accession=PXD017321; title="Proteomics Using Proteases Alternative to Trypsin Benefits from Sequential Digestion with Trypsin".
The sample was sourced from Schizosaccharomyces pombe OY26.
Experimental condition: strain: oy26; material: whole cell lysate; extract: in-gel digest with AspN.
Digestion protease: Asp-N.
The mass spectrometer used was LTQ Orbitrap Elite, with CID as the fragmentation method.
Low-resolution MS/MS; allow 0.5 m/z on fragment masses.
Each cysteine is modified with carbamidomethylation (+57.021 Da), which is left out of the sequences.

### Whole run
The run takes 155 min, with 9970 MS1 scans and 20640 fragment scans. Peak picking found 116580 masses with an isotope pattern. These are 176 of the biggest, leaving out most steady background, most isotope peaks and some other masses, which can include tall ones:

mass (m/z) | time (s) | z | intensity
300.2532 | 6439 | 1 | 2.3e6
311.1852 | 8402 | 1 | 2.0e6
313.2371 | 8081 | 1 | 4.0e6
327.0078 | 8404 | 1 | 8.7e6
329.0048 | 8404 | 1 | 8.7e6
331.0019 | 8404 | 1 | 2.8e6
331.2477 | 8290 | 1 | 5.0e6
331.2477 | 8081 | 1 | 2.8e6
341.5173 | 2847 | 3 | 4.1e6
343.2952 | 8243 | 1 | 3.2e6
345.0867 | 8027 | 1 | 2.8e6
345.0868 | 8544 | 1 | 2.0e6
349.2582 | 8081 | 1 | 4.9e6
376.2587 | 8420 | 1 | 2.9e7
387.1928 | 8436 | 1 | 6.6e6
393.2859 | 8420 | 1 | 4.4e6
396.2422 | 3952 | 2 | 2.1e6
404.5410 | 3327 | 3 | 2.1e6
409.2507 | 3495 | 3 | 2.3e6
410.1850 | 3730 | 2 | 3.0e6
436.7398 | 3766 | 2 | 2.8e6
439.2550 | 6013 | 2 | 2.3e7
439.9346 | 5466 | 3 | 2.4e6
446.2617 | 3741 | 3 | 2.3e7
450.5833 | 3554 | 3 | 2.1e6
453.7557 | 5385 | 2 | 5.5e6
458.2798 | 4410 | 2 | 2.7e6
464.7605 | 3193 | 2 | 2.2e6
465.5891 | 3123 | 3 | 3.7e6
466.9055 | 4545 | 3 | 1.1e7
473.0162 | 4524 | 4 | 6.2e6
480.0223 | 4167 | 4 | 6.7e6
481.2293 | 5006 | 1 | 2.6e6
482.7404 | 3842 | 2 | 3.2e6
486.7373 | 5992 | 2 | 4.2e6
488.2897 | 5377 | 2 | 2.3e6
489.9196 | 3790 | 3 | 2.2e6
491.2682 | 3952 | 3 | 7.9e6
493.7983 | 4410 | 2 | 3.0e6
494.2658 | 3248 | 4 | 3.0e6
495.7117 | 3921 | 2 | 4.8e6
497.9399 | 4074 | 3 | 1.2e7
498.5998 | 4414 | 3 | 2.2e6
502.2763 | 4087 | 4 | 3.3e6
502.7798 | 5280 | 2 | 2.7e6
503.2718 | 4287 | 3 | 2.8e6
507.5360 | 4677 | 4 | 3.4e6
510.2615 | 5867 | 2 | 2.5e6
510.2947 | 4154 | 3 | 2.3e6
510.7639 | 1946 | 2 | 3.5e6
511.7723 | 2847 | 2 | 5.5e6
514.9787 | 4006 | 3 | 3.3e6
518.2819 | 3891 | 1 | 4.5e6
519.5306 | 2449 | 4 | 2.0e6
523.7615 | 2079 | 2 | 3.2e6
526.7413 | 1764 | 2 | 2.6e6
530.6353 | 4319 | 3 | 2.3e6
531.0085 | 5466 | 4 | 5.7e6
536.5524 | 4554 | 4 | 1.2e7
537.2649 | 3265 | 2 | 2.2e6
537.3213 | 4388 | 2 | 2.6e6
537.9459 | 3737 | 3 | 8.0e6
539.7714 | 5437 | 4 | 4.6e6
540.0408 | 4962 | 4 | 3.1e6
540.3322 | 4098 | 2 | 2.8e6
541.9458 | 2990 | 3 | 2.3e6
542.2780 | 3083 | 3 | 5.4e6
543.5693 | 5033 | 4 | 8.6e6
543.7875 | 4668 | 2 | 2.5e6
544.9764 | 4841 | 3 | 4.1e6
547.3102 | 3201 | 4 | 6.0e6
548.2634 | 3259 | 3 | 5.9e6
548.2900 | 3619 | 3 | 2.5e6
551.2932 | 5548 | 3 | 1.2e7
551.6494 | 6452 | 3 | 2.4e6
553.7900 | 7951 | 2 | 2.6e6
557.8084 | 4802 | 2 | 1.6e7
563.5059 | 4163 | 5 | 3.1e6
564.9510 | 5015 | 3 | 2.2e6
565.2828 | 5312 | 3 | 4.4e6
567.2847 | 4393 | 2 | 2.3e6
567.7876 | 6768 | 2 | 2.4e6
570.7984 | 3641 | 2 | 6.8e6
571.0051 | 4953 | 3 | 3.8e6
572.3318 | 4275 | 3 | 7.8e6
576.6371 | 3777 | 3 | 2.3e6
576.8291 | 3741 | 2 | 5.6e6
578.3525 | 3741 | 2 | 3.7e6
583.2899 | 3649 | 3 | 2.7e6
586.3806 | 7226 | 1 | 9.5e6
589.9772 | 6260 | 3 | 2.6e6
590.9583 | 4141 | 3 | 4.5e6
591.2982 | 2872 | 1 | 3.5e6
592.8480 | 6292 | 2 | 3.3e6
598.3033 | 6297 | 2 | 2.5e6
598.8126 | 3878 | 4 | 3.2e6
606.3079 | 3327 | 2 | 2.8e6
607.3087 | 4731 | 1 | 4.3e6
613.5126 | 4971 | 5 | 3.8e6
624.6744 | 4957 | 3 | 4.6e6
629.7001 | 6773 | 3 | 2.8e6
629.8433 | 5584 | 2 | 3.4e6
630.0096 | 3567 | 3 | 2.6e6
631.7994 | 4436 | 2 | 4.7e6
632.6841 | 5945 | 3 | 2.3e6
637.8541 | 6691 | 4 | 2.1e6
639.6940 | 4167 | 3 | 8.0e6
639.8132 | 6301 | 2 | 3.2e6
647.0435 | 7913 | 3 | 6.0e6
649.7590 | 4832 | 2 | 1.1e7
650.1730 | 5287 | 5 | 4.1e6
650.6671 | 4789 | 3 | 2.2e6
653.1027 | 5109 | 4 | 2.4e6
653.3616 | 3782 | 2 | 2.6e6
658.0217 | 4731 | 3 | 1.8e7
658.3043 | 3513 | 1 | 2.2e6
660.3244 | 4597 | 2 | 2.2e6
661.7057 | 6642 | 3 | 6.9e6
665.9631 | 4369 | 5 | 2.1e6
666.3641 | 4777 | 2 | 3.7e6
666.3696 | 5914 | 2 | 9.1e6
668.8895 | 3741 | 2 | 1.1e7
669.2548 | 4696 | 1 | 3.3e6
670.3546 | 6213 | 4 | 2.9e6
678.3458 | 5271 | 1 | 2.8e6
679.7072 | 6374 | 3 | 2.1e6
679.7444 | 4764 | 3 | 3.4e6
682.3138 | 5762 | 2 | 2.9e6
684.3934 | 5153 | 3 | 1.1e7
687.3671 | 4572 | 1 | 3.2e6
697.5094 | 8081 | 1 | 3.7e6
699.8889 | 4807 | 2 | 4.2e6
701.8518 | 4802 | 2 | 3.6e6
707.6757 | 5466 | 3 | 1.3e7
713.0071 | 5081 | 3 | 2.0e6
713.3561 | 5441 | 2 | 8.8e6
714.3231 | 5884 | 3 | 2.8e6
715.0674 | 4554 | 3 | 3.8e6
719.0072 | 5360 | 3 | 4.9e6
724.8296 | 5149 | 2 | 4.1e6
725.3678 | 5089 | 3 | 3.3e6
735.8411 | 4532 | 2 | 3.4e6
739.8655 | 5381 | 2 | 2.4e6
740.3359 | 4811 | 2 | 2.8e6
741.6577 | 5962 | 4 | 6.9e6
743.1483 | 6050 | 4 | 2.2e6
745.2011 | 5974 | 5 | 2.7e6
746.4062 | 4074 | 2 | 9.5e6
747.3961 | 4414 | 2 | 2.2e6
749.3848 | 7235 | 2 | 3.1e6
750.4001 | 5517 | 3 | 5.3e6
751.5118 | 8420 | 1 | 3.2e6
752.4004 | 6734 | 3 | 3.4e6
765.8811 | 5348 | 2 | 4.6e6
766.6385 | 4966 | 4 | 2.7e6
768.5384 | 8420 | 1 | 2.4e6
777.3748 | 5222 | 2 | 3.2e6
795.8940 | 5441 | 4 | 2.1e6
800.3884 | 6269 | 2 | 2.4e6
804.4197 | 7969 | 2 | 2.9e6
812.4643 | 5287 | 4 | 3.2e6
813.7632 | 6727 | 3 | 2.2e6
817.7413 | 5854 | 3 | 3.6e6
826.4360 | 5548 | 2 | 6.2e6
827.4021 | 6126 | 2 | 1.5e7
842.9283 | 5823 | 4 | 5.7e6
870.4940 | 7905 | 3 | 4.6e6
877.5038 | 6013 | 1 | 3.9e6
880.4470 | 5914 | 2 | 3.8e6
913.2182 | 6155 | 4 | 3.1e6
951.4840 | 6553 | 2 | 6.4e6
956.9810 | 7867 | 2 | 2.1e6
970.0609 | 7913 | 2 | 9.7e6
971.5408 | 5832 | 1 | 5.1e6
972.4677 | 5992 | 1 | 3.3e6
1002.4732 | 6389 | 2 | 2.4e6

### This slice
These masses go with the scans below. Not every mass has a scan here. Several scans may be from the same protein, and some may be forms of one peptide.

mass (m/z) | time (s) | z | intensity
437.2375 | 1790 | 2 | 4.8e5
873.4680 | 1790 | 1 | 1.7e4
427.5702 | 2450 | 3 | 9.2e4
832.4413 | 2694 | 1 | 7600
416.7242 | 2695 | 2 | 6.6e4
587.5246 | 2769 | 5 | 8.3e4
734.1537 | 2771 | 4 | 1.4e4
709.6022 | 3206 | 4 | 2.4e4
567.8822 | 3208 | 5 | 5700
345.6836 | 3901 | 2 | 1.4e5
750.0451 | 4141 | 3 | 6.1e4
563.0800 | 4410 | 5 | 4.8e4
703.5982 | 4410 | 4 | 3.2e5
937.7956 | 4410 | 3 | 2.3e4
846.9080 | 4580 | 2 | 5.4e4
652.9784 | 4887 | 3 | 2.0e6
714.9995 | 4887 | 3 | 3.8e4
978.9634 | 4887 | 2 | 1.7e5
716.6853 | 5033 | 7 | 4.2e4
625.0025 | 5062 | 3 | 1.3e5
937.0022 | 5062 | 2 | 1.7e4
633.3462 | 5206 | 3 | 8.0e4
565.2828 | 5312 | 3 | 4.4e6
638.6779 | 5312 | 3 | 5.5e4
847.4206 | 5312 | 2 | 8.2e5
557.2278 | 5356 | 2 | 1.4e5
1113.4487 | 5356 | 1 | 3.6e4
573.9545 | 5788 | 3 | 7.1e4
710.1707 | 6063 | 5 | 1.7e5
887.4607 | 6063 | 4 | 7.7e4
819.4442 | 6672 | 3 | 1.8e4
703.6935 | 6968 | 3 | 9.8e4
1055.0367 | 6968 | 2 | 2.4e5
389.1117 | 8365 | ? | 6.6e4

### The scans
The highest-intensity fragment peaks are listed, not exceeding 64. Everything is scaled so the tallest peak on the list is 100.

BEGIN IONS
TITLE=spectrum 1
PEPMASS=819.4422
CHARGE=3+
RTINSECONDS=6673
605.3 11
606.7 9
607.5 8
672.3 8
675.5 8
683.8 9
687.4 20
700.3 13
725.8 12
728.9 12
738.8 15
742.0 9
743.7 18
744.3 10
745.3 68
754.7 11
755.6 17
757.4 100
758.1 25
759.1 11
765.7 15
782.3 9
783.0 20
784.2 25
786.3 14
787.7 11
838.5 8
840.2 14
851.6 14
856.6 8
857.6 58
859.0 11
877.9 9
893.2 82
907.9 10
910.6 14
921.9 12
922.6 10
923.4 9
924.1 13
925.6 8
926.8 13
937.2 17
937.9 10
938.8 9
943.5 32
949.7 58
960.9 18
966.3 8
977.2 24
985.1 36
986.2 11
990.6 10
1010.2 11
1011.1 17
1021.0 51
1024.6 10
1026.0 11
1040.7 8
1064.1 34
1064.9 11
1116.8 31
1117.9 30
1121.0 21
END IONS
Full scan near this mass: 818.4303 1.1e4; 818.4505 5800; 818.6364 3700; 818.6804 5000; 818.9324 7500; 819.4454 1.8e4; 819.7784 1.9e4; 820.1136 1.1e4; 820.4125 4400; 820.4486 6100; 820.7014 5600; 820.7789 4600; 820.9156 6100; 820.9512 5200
Peak labels:
672.3  b7
745.3  b15++
755.6  y7
757.4  y14++
838.5  b9-H2O
851.6  b17++
856.6  b9
857.6  y16++
893.2  y17++
925.6  b10-H2O
943.5  b10
949.7  y18++ or b19++
985.1  y19++
1021.0  y20++
1064.1  y21++
1121.0  y22++
Peptide: DTLSAALALSGEDLMGRPVRITVA - 0.99
Protein: Probable RNA-binding protein sce3 (sce3, O14369)

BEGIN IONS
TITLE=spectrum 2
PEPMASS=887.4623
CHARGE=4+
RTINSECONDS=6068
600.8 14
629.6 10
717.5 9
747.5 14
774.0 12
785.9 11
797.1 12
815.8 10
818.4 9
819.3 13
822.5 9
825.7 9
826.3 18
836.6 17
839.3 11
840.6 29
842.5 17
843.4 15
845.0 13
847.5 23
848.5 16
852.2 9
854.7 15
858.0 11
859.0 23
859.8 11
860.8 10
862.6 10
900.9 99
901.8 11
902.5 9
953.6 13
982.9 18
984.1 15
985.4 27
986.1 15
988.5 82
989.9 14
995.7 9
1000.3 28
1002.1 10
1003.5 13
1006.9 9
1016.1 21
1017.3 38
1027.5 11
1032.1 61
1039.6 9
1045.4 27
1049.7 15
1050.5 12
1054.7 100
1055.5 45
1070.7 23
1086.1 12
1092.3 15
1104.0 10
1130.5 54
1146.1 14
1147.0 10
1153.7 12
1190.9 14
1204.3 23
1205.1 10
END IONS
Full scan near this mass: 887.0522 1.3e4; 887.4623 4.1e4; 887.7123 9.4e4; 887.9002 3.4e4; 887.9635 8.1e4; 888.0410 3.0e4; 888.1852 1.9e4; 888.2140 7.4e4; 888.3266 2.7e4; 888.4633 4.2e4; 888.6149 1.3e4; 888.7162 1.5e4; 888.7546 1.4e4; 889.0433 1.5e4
Peak labels:
862.6  b8
902.5  y8
1003.5  y9
1054.7  b28+++
1204.3  b22++
Peptide: DGYRSAVLPANLLQAQRDYFGAHTFRVLPEAA - 0.90
Protein: 6-phosphogluconate dehydrogenase, decarboxylating (SPBC660.16, P78812)

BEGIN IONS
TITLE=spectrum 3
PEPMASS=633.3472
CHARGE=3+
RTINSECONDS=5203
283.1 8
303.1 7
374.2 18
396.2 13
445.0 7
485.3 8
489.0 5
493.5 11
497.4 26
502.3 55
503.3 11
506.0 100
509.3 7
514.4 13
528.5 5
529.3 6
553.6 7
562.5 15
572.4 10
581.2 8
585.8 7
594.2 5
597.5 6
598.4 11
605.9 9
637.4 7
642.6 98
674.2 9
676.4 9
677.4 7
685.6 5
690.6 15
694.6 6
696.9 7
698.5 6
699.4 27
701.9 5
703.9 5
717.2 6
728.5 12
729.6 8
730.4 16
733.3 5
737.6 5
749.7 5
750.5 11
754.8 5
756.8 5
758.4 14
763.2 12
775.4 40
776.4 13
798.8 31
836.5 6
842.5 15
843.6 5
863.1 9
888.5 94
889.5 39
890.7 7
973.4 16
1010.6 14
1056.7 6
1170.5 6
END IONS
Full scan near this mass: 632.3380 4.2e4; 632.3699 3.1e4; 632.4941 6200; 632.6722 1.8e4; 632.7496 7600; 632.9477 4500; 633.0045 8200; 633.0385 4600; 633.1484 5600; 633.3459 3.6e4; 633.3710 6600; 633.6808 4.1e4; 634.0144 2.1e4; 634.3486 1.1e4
Peak labels: none made
Peptide: unassigned

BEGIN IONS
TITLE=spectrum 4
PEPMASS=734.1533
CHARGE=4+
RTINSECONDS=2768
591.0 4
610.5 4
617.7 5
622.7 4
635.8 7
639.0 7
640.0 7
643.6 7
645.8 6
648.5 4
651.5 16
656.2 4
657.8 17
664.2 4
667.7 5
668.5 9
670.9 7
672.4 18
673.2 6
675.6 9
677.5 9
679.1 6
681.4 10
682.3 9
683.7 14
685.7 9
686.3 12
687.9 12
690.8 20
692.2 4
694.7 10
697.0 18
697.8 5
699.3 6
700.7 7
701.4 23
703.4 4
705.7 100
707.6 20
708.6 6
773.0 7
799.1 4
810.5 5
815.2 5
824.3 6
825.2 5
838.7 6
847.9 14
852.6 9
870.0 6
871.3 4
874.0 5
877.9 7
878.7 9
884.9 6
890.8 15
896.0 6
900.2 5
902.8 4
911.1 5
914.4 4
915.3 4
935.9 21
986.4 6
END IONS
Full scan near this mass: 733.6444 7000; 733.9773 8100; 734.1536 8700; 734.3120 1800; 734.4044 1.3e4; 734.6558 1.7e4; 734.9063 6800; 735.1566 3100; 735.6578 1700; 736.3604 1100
Peak labels:
651.5  y13++
Peptide: DAKFRRNQKFANRGTVEAIRQAKASA - 0.90
Protein: Large ribosomal subunit protein eL29 (rpl29, Q92366)

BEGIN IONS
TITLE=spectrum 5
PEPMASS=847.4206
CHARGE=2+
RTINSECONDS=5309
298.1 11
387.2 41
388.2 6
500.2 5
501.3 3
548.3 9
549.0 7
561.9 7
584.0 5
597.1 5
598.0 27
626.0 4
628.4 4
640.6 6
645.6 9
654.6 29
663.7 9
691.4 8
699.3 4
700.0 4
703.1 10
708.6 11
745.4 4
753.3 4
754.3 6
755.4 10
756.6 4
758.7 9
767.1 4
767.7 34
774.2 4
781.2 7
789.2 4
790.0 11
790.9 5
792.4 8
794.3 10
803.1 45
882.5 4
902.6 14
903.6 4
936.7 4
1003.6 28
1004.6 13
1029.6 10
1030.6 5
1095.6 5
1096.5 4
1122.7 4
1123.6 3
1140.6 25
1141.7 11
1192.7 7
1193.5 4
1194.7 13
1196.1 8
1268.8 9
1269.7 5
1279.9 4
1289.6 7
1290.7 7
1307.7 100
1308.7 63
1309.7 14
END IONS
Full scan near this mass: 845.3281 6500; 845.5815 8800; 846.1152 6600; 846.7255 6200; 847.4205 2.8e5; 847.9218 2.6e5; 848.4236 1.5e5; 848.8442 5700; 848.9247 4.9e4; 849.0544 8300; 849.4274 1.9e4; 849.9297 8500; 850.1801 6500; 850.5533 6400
Peak labels:
387.2  y4
388.2  y4 iso1
500.2  y5
548.3  b9++
654.6  b11++
691.4  b6
703.1  b12++
708.6  y13++
755.4  y7
767.7  b13++
790.0  y14++
792.4  b7
803.1  b14++
902.6  y8
903.6  y8 iso1
1003.6  y9
1004.6  y9 iso1
1095.6  b9
1096.5  b9 iso1
1122.7  y10-H2O
1140.6  y10
1141.7  y10 iso1
1194.7  b10
1268.8  y12
1269.7  y12 iso1
1289.6  b11-H2O
1307.7  b11
1308.7  b11 iso1
Peptide: DYFGAHTFRVLPEAA - 0.99
Protein: 6-phosphogluconate dehydrogenase, decarboxylating (SPBC660.16, P78812)

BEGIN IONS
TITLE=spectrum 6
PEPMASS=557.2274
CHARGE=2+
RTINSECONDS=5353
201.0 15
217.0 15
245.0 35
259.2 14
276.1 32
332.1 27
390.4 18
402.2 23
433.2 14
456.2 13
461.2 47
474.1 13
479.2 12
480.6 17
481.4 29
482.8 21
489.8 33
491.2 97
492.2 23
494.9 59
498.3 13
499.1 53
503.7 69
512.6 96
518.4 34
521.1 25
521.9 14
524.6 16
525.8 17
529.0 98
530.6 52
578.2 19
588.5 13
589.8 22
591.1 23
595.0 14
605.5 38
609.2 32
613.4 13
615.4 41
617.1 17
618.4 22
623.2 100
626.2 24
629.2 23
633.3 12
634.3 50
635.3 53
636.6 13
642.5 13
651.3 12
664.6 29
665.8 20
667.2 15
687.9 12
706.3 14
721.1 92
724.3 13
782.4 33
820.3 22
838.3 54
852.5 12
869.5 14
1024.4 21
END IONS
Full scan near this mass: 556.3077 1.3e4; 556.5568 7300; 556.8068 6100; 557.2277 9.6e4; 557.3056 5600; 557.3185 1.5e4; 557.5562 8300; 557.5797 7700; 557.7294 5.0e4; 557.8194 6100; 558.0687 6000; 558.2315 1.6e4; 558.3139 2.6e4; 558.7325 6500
Peak labels:
217.0  a2
245.0  b2
276.1  y2
332.1  b3
461.2  b4-H2O
479.2  b4
491.2  y4
492.2  y4 iso1
578.2  y5
623.2  b6
635.3  y6
706.3  b7-H2O
724.3  b7
782.4  y7
820.3  b8-H2O
838.3  b8
869.5  y8
1024.4  b9
Peptide: DESFGSTNWA - 0.99
Protein: Probable RNA-binding protein sce3 (sce3, O14369)

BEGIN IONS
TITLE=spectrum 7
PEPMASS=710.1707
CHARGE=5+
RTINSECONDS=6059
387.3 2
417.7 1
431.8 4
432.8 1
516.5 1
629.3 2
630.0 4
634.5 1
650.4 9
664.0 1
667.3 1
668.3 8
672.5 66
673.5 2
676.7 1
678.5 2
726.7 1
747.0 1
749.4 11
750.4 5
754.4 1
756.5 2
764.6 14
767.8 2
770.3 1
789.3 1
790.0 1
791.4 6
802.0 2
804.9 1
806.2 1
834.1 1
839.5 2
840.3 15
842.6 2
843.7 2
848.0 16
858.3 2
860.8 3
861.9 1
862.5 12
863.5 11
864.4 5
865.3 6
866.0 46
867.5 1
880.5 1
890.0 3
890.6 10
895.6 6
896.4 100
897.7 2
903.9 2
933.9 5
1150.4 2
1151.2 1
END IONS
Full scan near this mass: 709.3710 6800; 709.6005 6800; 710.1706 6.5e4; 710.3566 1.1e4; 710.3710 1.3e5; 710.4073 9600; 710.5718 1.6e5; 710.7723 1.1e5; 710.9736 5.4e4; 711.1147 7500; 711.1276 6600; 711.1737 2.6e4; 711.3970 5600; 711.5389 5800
Peak labels:
431.8  b8++
650.4  b6
749.4  b7
750.4  b7 iso1
862.5  b8
Peptide: DGYRSAVLPANLLQAQRDYFGAHTFRVLPEAA - 0.90
Protein: 6-phosphogluconate dehydrogenase, decarboxylating (SPBC660.16, P78812)

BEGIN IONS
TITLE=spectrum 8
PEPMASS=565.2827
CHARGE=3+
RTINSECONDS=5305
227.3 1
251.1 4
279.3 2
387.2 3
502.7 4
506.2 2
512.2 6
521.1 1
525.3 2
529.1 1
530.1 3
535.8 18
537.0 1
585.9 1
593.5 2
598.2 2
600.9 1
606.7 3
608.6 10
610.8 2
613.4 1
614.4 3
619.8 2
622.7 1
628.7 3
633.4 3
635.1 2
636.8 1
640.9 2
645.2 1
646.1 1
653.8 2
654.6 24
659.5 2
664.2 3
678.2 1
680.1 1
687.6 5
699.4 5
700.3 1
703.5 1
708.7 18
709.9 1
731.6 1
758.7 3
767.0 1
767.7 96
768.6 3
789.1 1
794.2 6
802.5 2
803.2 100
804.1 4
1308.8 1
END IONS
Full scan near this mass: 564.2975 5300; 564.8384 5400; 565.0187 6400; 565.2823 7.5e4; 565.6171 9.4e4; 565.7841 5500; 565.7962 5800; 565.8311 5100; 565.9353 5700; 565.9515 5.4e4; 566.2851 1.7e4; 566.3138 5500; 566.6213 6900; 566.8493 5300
The same neutral mass as scan 5, at another charge and at about the same time. Shared peaks include that scan's b11++, b13++, b14++, y4 and y13++.
Peak labels:
251.1  a2
279.3  b2
387.2  y4
502.7  y9++
535.8  b14+++
606.7  y11++
635.1  y12++
654.6  b11++
699.4  y13-H2O++
708.7  y13++
767.7  b13++
803.2  b14++
Peptide: DYFGAHTFRVLPEAA - 0.99
Protein: 6-phosphogluconate dehydrogenase, decarboxylating (SPBC660.16, P78812)

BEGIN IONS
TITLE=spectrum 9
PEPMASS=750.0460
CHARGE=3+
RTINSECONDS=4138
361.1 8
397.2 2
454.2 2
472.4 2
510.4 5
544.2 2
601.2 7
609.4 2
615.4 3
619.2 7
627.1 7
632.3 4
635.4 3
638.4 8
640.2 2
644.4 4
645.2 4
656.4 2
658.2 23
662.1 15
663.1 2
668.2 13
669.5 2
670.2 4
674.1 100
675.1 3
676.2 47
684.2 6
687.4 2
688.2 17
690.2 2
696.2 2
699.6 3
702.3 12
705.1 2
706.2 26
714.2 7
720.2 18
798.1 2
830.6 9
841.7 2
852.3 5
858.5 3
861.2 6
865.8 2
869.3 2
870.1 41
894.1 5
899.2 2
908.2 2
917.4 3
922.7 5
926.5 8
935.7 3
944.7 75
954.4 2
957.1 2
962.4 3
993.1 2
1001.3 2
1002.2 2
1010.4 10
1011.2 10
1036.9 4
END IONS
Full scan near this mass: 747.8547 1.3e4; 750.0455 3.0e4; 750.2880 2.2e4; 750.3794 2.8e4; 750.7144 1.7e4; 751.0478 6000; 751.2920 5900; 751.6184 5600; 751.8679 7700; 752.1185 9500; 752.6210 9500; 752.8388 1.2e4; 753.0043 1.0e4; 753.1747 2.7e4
Peak labels:
361.1  y4
510.4  b5
668.2  y19-H2O+++
674.1  y19+++
852.3  y8
858.5  b15++
870.1  y16++
894.1  b16++
926.5  y17++
944.7  b17++
1010.4  y19++
Peptide: DLPALPQDRTTSTYRATPSSA - 0.99
Protein: Probable RNA-binding protein sce3 (sce3, O14369)

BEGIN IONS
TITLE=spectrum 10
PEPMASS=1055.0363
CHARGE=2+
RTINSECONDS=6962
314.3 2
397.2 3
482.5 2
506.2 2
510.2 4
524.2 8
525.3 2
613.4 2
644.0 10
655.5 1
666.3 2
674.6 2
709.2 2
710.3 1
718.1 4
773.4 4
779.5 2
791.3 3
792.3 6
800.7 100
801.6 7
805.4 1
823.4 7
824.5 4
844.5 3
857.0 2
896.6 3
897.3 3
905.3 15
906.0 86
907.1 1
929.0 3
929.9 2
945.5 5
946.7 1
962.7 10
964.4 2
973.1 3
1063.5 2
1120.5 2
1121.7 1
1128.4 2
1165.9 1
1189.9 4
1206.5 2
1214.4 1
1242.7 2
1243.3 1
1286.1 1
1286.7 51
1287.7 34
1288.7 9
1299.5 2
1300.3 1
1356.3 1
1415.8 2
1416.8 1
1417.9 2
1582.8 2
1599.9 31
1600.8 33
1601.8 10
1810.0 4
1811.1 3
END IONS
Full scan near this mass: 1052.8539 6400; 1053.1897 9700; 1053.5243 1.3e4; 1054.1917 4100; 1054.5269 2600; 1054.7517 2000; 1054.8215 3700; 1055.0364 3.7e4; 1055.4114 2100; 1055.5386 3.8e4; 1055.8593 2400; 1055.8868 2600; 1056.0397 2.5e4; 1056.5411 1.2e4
Peak labels:
397.2  b4
482.5  a5
510.2  b5
644.0  y12++
773.4  y7
800.7  y15++
805.4  b8-H2O
823.4  b8
824.5  b8 iso1
844.5  y8
896.6  y17-H2O++
906.0  y17++
929.0  b18++
945.5  y9
946.7  y9 iso1
1286.7  y12
1287.7  y12 iso1
1582.8  y15-NH3
1599.9  y15
1600.8  y15 iso1
1810.0  y17
1811.1  y17 iso1
Peptide: DAIPIPSEPPFTAHVGNLSF - 0.99
Protein: Probable RNA-binding protein sce3 (sce3, O14369)

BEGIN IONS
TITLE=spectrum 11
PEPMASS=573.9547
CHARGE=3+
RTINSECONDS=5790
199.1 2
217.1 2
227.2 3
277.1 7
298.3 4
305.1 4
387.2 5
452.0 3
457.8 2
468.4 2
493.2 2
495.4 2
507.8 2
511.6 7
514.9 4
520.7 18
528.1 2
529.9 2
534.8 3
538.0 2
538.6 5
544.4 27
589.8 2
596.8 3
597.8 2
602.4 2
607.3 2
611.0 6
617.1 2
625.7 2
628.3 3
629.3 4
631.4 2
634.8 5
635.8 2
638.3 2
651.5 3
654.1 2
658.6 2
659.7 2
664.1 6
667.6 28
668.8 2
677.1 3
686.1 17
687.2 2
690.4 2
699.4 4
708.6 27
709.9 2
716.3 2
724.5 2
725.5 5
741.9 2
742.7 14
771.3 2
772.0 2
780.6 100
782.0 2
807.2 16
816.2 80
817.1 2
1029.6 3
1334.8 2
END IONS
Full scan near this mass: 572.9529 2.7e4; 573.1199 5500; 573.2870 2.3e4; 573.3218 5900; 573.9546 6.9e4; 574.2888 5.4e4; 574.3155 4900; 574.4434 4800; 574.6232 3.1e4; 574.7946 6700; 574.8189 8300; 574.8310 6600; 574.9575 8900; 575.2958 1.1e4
Against scan 5, the neutral mass is about 26.02 Da heavier. The peaks in common include that scan's y4 and y13++. Shifted by that mass, divided by the ion's charge: that scan's b11++ to 667.6, b13++ to 780.6, b14++ to 816.2.
Peak labels:
277.1  a2
305.1  b2
387.2  y4
520.7  b13+++
544.4  b14+++
611.0  b10++
634.8  y12++
667.6  b11++
708.6  y13++
780.6  b13++
807.2  b14-H2O++
816.2  b14++
Peptide: [Delta:H(2)C(2)]-DYFGAHTFRVLPEAA - 0.85
Protein: 6-phosphogluconate dehydrogenase, decarboxylating (SPBC660.16, P78812)

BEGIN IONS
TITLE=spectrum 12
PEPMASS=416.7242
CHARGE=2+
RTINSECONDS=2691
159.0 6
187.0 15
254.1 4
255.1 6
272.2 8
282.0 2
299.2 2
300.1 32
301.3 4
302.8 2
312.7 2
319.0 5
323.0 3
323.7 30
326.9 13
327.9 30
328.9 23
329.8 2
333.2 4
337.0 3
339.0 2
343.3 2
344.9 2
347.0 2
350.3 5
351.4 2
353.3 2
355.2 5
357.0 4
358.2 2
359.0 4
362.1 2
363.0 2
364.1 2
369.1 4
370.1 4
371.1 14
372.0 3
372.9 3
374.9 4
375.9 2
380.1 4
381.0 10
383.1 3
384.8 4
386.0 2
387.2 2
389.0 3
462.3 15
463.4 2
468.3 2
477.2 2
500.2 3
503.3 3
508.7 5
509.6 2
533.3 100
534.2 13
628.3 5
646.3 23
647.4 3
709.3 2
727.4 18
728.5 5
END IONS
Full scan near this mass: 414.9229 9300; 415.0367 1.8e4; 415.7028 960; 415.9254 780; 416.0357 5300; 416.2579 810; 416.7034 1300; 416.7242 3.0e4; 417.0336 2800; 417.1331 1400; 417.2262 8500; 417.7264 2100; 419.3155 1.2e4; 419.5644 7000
Peak labels:
159.0  a2
187.0  b2
272.2  a3
300.1  b3
323.7  y6++
333.2  y3
371.1  b4
372.0  b4 iso1
462.3  y4
463.4  y4 iso1
500.2  b5
533.3  y5
534.2  y5 iso1
646.3  y6
647.4  y6 iso1
709.3  b7-H2O
727.4  b7
728.5  b7 iso1
Peptide: DAIAEKVS - 0.99
Protein: Probable RNA-binding protein sce3 (sce3, O14369)

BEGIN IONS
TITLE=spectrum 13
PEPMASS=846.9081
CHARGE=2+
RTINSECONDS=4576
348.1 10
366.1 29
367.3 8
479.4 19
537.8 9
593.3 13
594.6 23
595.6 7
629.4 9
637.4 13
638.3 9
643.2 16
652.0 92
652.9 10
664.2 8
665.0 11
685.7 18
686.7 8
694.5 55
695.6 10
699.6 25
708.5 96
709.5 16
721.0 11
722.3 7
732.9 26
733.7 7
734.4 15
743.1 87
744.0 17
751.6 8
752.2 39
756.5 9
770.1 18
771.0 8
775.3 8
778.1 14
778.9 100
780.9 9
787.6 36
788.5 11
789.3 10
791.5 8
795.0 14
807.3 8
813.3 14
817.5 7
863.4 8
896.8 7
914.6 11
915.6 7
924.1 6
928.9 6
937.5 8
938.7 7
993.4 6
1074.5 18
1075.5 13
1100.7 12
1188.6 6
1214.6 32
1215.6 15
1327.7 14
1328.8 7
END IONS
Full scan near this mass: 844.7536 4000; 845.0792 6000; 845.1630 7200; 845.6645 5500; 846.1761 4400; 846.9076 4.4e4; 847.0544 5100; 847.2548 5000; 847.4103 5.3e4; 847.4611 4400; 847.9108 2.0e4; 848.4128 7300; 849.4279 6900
Peak labels:
348.1  b3-H2O
366.1  b3
367.3  b3 iso1
479.4  b4
593.3  b5
652.0  b12++
664.2  y13++
708.5  b13++
732.9  y14++
752.2  b14++
756.5  y8
787.6  b15++
813.3  y9
863.4  b7-NH3
914.6  y10
915.6  y10 iso1
937.5  b8
1074.5  b9
1075.5  b9 iso1
1100.7  y11
1188.6  b11
1214.6  y12
1215.6  y12 iso1
1327.7  y13
1328.8  y13 iso1
Peptide: DIHINWTGHGGNISAT - 0.99
Protein: 6-phosphogluconate dehydrogenase, decarboxylating (SPBC660.16, P78812)

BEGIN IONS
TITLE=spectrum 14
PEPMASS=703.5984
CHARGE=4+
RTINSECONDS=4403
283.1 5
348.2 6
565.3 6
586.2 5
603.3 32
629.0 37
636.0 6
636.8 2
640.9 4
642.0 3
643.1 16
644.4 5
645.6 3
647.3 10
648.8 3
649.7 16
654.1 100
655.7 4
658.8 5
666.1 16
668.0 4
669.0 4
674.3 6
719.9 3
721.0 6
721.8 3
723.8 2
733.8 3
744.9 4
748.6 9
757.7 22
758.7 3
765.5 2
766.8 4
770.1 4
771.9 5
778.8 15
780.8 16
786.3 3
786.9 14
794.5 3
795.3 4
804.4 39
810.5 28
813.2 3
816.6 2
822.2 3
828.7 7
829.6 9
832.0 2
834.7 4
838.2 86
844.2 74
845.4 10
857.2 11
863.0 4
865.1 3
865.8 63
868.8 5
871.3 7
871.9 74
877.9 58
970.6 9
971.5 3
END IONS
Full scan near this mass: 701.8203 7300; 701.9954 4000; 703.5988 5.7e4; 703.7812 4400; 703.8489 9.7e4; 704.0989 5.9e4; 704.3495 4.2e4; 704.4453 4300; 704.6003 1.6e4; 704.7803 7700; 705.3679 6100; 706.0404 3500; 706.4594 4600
Peak labels:
283.1  y2
757.7  b21+++ or y21+++
810.5  b23+++
844.2  b24+++
865.1  y16++
877.9  b25+++
Peptide: DKSLPADKDIHINWTGHGGNISATTY - 0.85
Protein: 6-phosphogluconate dehydrogenase, decarboxylating (SPBC660.16, P78812)

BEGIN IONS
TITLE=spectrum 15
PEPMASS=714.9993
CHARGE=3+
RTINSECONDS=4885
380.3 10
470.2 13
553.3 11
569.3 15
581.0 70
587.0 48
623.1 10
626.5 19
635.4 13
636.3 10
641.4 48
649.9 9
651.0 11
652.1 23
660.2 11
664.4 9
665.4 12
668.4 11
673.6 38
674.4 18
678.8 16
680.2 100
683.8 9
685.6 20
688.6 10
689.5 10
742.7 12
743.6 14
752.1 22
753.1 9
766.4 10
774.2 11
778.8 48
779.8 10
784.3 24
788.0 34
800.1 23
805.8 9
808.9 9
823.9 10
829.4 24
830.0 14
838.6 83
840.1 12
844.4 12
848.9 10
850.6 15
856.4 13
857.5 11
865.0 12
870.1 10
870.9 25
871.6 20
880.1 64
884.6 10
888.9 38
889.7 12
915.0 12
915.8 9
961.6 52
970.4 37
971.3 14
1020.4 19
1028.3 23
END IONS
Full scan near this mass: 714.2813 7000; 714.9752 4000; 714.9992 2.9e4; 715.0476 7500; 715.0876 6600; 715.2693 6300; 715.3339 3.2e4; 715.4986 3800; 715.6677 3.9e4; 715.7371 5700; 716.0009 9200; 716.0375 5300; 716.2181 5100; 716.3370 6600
Peak labels:
641.4  y6
652.1  b12++
752.1  b14++
888.9  b17++
970.4  b18++
Peptide: DIHINWTGHGGNISATTYDA - 0.90
Protein: 6-phosphogluconate dehydrogenase, decarboxylating (SPBC660.16, P78812)

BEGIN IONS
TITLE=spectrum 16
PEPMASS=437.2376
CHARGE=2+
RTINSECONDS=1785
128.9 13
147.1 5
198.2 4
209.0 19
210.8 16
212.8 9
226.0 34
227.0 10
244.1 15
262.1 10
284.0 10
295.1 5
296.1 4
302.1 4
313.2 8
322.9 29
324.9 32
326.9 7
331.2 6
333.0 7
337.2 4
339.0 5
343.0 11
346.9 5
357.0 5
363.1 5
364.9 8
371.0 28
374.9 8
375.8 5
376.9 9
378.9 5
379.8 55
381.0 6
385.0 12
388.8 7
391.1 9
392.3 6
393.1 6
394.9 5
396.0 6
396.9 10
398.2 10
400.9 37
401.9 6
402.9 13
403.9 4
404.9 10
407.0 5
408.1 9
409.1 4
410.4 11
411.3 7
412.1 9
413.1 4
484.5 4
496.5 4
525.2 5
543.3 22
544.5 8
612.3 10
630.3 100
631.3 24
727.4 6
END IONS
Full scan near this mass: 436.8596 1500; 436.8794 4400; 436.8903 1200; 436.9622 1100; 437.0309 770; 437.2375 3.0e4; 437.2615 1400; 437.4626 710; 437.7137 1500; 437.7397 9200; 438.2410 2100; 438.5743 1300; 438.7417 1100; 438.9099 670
Peak labels:
147.1  y1
226.0  b2-H2O
244.1  b2
262.1  y2
313.2  b3-H2O
331.2  b3
379.8  y7++
525.2  y5-H2O
543.3  y5
544.5  y5 iso1
612.3  b6
630.3  y6
631.3  y6 iso1
727.4  b7
Peptide: DKSLPADK - 0.99
Protein: 6-phosphogluconate dehydrogenase, decarboxylating (SPBC660.16, P78812)

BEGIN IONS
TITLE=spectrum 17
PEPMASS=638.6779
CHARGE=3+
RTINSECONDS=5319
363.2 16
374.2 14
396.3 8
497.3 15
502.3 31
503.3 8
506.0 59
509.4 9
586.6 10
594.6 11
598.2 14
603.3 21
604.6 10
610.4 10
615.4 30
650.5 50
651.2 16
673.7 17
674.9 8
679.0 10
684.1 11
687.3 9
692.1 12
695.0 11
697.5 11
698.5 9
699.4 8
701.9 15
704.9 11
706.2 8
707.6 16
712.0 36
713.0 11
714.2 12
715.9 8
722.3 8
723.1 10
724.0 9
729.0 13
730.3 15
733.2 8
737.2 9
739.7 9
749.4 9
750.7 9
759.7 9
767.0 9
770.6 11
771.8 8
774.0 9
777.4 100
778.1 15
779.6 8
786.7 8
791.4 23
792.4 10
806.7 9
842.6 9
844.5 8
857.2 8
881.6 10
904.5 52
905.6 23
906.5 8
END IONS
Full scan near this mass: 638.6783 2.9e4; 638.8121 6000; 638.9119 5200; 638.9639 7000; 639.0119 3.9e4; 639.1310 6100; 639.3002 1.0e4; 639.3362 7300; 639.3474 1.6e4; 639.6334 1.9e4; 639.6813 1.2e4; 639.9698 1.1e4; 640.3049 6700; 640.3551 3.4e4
Peak labels:
374.2  y3
502.3  y4
503.3  y4 iso1
506.0  y9++
603.3  b5-H2O
615.4  y5
650.5  b12++
791.4  b7
792.4  b7 iso1
806.7  b15++
842.6  y7
904.5  b8
905.6  b8 iso1
Peptide: [Acetyl]-DGYRSAVLPANLLQAQR - 0.65
Protein: 6-phosphogluconate dehydrogenase, decarboxylating (SPBC660.16, P78812), if the peptide is right

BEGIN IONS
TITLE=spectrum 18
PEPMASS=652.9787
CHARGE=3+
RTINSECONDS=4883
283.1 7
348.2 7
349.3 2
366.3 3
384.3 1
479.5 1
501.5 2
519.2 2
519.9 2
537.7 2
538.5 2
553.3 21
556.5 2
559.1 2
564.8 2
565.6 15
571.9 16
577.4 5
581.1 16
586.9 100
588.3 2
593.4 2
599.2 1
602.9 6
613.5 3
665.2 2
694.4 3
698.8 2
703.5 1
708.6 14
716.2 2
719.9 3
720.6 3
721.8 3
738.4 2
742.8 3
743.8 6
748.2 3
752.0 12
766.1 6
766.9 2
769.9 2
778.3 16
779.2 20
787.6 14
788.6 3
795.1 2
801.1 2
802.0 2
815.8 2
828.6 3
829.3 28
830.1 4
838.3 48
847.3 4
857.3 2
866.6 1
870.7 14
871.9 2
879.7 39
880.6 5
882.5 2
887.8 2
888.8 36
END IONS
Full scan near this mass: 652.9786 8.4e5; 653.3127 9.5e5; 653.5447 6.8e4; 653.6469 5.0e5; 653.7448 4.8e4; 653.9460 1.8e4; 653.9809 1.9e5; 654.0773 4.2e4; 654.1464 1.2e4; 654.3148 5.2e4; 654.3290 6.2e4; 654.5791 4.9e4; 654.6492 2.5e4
Peak labels:
283.1  y2
348.2  b3-H2O
581.1  y12-H2O++ or y12-NH3++
708.6  b13++
752.0  b14++
778.3  b15-H2O++
779.2  b6
787.6  b15++ or y15-H2O++
829.3  b16-H2O++ or b16-NH3++
838.3  b16++
879.7  b17-H2O++
888.8  b17++
Peptide: DIHINWTGHGGNISATTY - 0.99
Protein: 6-phosphogluconate dehydrogenase, decarboxylating (SPBC660.16, P78812)

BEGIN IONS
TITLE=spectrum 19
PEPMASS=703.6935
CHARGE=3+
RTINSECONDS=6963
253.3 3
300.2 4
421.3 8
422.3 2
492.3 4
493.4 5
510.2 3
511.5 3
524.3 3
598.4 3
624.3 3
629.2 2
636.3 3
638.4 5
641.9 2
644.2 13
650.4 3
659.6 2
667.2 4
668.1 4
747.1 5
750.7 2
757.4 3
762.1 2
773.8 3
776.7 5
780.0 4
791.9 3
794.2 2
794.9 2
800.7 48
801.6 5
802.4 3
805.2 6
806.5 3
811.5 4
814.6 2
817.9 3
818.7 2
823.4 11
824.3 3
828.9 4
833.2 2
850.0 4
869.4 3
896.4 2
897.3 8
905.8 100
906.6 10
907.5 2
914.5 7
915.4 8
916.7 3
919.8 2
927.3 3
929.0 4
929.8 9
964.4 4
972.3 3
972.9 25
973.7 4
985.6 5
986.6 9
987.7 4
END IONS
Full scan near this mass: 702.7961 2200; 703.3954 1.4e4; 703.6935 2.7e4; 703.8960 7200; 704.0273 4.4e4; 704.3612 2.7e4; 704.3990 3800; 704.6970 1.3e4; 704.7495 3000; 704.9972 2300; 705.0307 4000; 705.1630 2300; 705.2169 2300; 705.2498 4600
The same neutral mass as scan 10, at another charge and at about the same time. Shared peaks include that scan's b5, b8, y12++, y15++ and y17++.
Peak labels:
253.3  y2
300.2  b3
492.3  b5-H2O
510.2  b5
636.3  y6
644.2  y12++
800.7  y15++
823.4  b8
824.3  b8 iso1
905.8  y17++
972.9  b19++
Peptide: DAIPIPSEPPFTAHVGNLSF - 0.90
Protein: Probable RNA-binding protein sce3 (sce3, O14369)

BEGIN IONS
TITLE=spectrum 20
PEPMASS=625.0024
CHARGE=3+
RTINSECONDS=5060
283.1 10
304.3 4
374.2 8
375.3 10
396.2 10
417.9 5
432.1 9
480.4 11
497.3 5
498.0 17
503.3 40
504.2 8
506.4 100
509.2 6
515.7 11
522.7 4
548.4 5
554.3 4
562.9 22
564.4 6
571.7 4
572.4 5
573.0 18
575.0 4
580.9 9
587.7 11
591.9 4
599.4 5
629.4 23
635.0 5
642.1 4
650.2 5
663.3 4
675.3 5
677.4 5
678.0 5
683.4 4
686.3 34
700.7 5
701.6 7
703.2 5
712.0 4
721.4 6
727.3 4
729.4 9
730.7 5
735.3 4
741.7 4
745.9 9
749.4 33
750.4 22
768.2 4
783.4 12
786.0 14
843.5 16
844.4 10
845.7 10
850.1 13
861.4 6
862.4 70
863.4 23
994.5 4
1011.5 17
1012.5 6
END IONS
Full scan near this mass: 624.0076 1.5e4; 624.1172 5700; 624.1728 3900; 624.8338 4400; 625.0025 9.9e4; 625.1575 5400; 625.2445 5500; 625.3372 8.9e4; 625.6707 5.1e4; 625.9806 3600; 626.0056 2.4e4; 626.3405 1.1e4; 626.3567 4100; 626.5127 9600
Compared with scan 7, this peptide measures about 1673.83 Da lighter. Shared peaks include scan 7's b6, b7, b8 and b8++.
Peak labels:
374.2  y3
375.3  b7++
432.1  b8++
480.4  b9++
503.3  y4
504.2  y4 iso1
506.4  y9++
515.7  b10++
562.9  y10++
573.0  b11++
629.4  b12++
650.2  b6
686.3  b13++
721.4  a7
729.4  y6
749.4  b7
786.0  b15++
843.5  y7
850.1  b16++
862.4  b8
863.4  b8 iso1
994.5  y9-NH3
1011.5  y9
Peptide: DGYRSAVLPANLLQ[Deamidated]AQR - 0.95
Protein: 6-phosphogluconate dehydrogenase, decarboxylating (SPBC660.16, P78812)

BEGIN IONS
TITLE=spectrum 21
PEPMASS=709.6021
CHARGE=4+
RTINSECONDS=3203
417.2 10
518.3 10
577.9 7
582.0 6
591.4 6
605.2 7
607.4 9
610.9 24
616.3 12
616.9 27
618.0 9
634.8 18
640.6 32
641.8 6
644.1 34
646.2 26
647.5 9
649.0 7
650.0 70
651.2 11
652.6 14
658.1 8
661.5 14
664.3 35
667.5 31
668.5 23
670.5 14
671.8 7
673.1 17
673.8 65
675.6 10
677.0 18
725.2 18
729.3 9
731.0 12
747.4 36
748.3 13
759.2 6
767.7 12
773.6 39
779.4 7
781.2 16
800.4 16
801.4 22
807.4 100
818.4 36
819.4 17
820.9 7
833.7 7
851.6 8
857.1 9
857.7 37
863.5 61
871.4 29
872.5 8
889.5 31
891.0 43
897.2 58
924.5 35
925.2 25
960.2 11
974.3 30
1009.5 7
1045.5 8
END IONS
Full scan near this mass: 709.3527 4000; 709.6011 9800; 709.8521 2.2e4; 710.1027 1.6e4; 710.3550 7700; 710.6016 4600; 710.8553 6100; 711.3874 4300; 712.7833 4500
Peak labels:
417.2  y4
518.3  y5
616.9  b17+++
644.1  b12++
646.2  y6
650.0  b18+++
670.5  b6
729.3  y7-H2O
731.0  b21+++
747.4  y7
748.3  y7 iso1
773.6  b22+++
800.4  y8-H2O
807.4  b23+++ or b15-H2O++
818.4  y8
819.4  y8 iso1
871.4  y9-H2O
889.5  y9
924.5  b17++
974.3  b18++
1009.5  b19++
Peptide: DIRLGDGEKKSSETDSEVAATKTPATE - 0.99
Protein: Probable RNA-binding protein sce3 (sce3, O14369)

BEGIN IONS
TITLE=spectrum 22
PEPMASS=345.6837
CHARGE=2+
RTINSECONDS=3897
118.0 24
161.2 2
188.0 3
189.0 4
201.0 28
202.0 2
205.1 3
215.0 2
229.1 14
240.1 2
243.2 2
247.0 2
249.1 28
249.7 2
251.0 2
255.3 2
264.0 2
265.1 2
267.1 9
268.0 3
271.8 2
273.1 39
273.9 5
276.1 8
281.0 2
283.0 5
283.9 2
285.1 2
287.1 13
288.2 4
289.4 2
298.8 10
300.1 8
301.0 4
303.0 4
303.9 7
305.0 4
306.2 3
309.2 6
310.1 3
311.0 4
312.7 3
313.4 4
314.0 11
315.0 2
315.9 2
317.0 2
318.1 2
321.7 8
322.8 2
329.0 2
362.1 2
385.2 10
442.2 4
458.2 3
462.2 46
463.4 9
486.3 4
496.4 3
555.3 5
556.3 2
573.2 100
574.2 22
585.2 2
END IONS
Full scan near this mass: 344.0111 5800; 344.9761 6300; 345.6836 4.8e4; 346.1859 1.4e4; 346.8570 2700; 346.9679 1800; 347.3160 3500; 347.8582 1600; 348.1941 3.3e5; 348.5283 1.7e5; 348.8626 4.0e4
Peak labels: none made
Peptide: not identified

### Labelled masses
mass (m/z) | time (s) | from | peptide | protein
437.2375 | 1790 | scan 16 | DKSLPADK | SPBC660.16
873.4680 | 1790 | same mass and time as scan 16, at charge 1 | DKSLPADK | SPBC660.16
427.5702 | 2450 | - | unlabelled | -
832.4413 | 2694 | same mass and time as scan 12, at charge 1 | DAIAEKVS | sce3
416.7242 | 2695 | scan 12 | DAIAEKVS | sce3
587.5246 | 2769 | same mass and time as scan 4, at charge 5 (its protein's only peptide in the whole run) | DAKFRRNQKFANRGTVEAIRQAKASA | rpl29 (rests on one peptide)
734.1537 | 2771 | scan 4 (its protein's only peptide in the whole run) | DAKFRRNQKFANRGTVEAIRQAKASA | rpl29 (rests on one peptide)
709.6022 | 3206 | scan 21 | DIRLGDGEKKSSETDSEVAATKTPATE | sce3
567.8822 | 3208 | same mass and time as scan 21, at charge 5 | DIRLGDGEKKSSETDSEVAATKTPATE | sce3
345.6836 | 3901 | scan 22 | unlabelled | -
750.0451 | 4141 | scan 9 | DLPALPQDRTTSTYRATPSSA | sce3
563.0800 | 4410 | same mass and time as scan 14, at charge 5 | DKSLPADKDIHINWTGHGGNISATTY | SPBC660.16
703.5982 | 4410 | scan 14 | DKSLPADKDIHINWTGHGGNISATTY | SPBC660.16
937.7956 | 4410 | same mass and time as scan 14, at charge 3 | DKSLPADKDIHINWTGHGGNISATTY | SPBC660.16
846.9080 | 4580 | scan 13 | DIHINWTGHGGNISAT | SPBC660.16
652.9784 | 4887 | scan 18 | DIHINWTGHGGNISATTY | SPBC660.16
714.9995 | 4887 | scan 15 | DIHINWTGHGGNISATTYDA | SPBC660.16
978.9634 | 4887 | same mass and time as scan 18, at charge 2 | DIHINWTGHGGNISATTY | SPBC660.16
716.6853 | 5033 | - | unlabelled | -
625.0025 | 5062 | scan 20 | DGYRSAVLPANLLQ[Deamidated]AQR | SPBC660.16
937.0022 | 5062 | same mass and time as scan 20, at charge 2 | DGYRSAVLPANLLQ[Deamidated]AQR | SPBC660.16
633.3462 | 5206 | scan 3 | unlabelled | -
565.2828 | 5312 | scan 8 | DYFGAHTFRVLPEAA | SPBC660.16
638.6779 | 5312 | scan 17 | [Acetyl]-DGYRSAVLPANLLQAQR (uncertain) | SPBC660.16, if the peptide is right
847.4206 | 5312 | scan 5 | DYFGAHTFRVLPEAA | SPBC660.16
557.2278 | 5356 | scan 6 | DESFGSTNWA | sce3
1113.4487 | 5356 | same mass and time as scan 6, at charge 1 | DESFGSTNWA | sce3
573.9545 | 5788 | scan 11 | [Delta:H(2)C(2)]-DYFGAHTFRVLPEAA | SPBC660.16
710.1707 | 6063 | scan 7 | DGYRSAVLPANLLQAQRDYFGAHTFRVLPEAA | SPBC660.16
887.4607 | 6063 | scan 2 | DGYRSAVLPANLLQAQRDYFGAHTFRVLPEAA | SPBC660.16
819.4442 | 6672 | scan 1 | DTLSAALALSGEDLMGRPVRITVA | sce3
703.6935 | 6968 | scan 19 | DAIPIPSEPPFTAHVGNLSF | sce3
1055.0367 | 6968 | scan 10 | DAIPIPSEPPFTAHVGNLSF | sce3
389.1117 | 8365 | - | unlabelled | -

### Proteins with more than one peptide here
- Scans 1, 6, 9, 10, 12, 19 and 21: 6 peptides of Probable RNA-binding protein sce3 (sce3, O14369). These scans cover residues 17-26, 31-51, 84-103, 144-167 and 329-363 of its 388 residues.
- Scans 2, 5, 7, 8, 11, 13, 14, 15, 16, 18 and 20: 8 peptides of 6-phosphogluconate dehydrogenase, decarboxylating (SPBC660.16, P78812). These scans cover residues 433-492 of its 492 residues. Scan 17 may belong here too.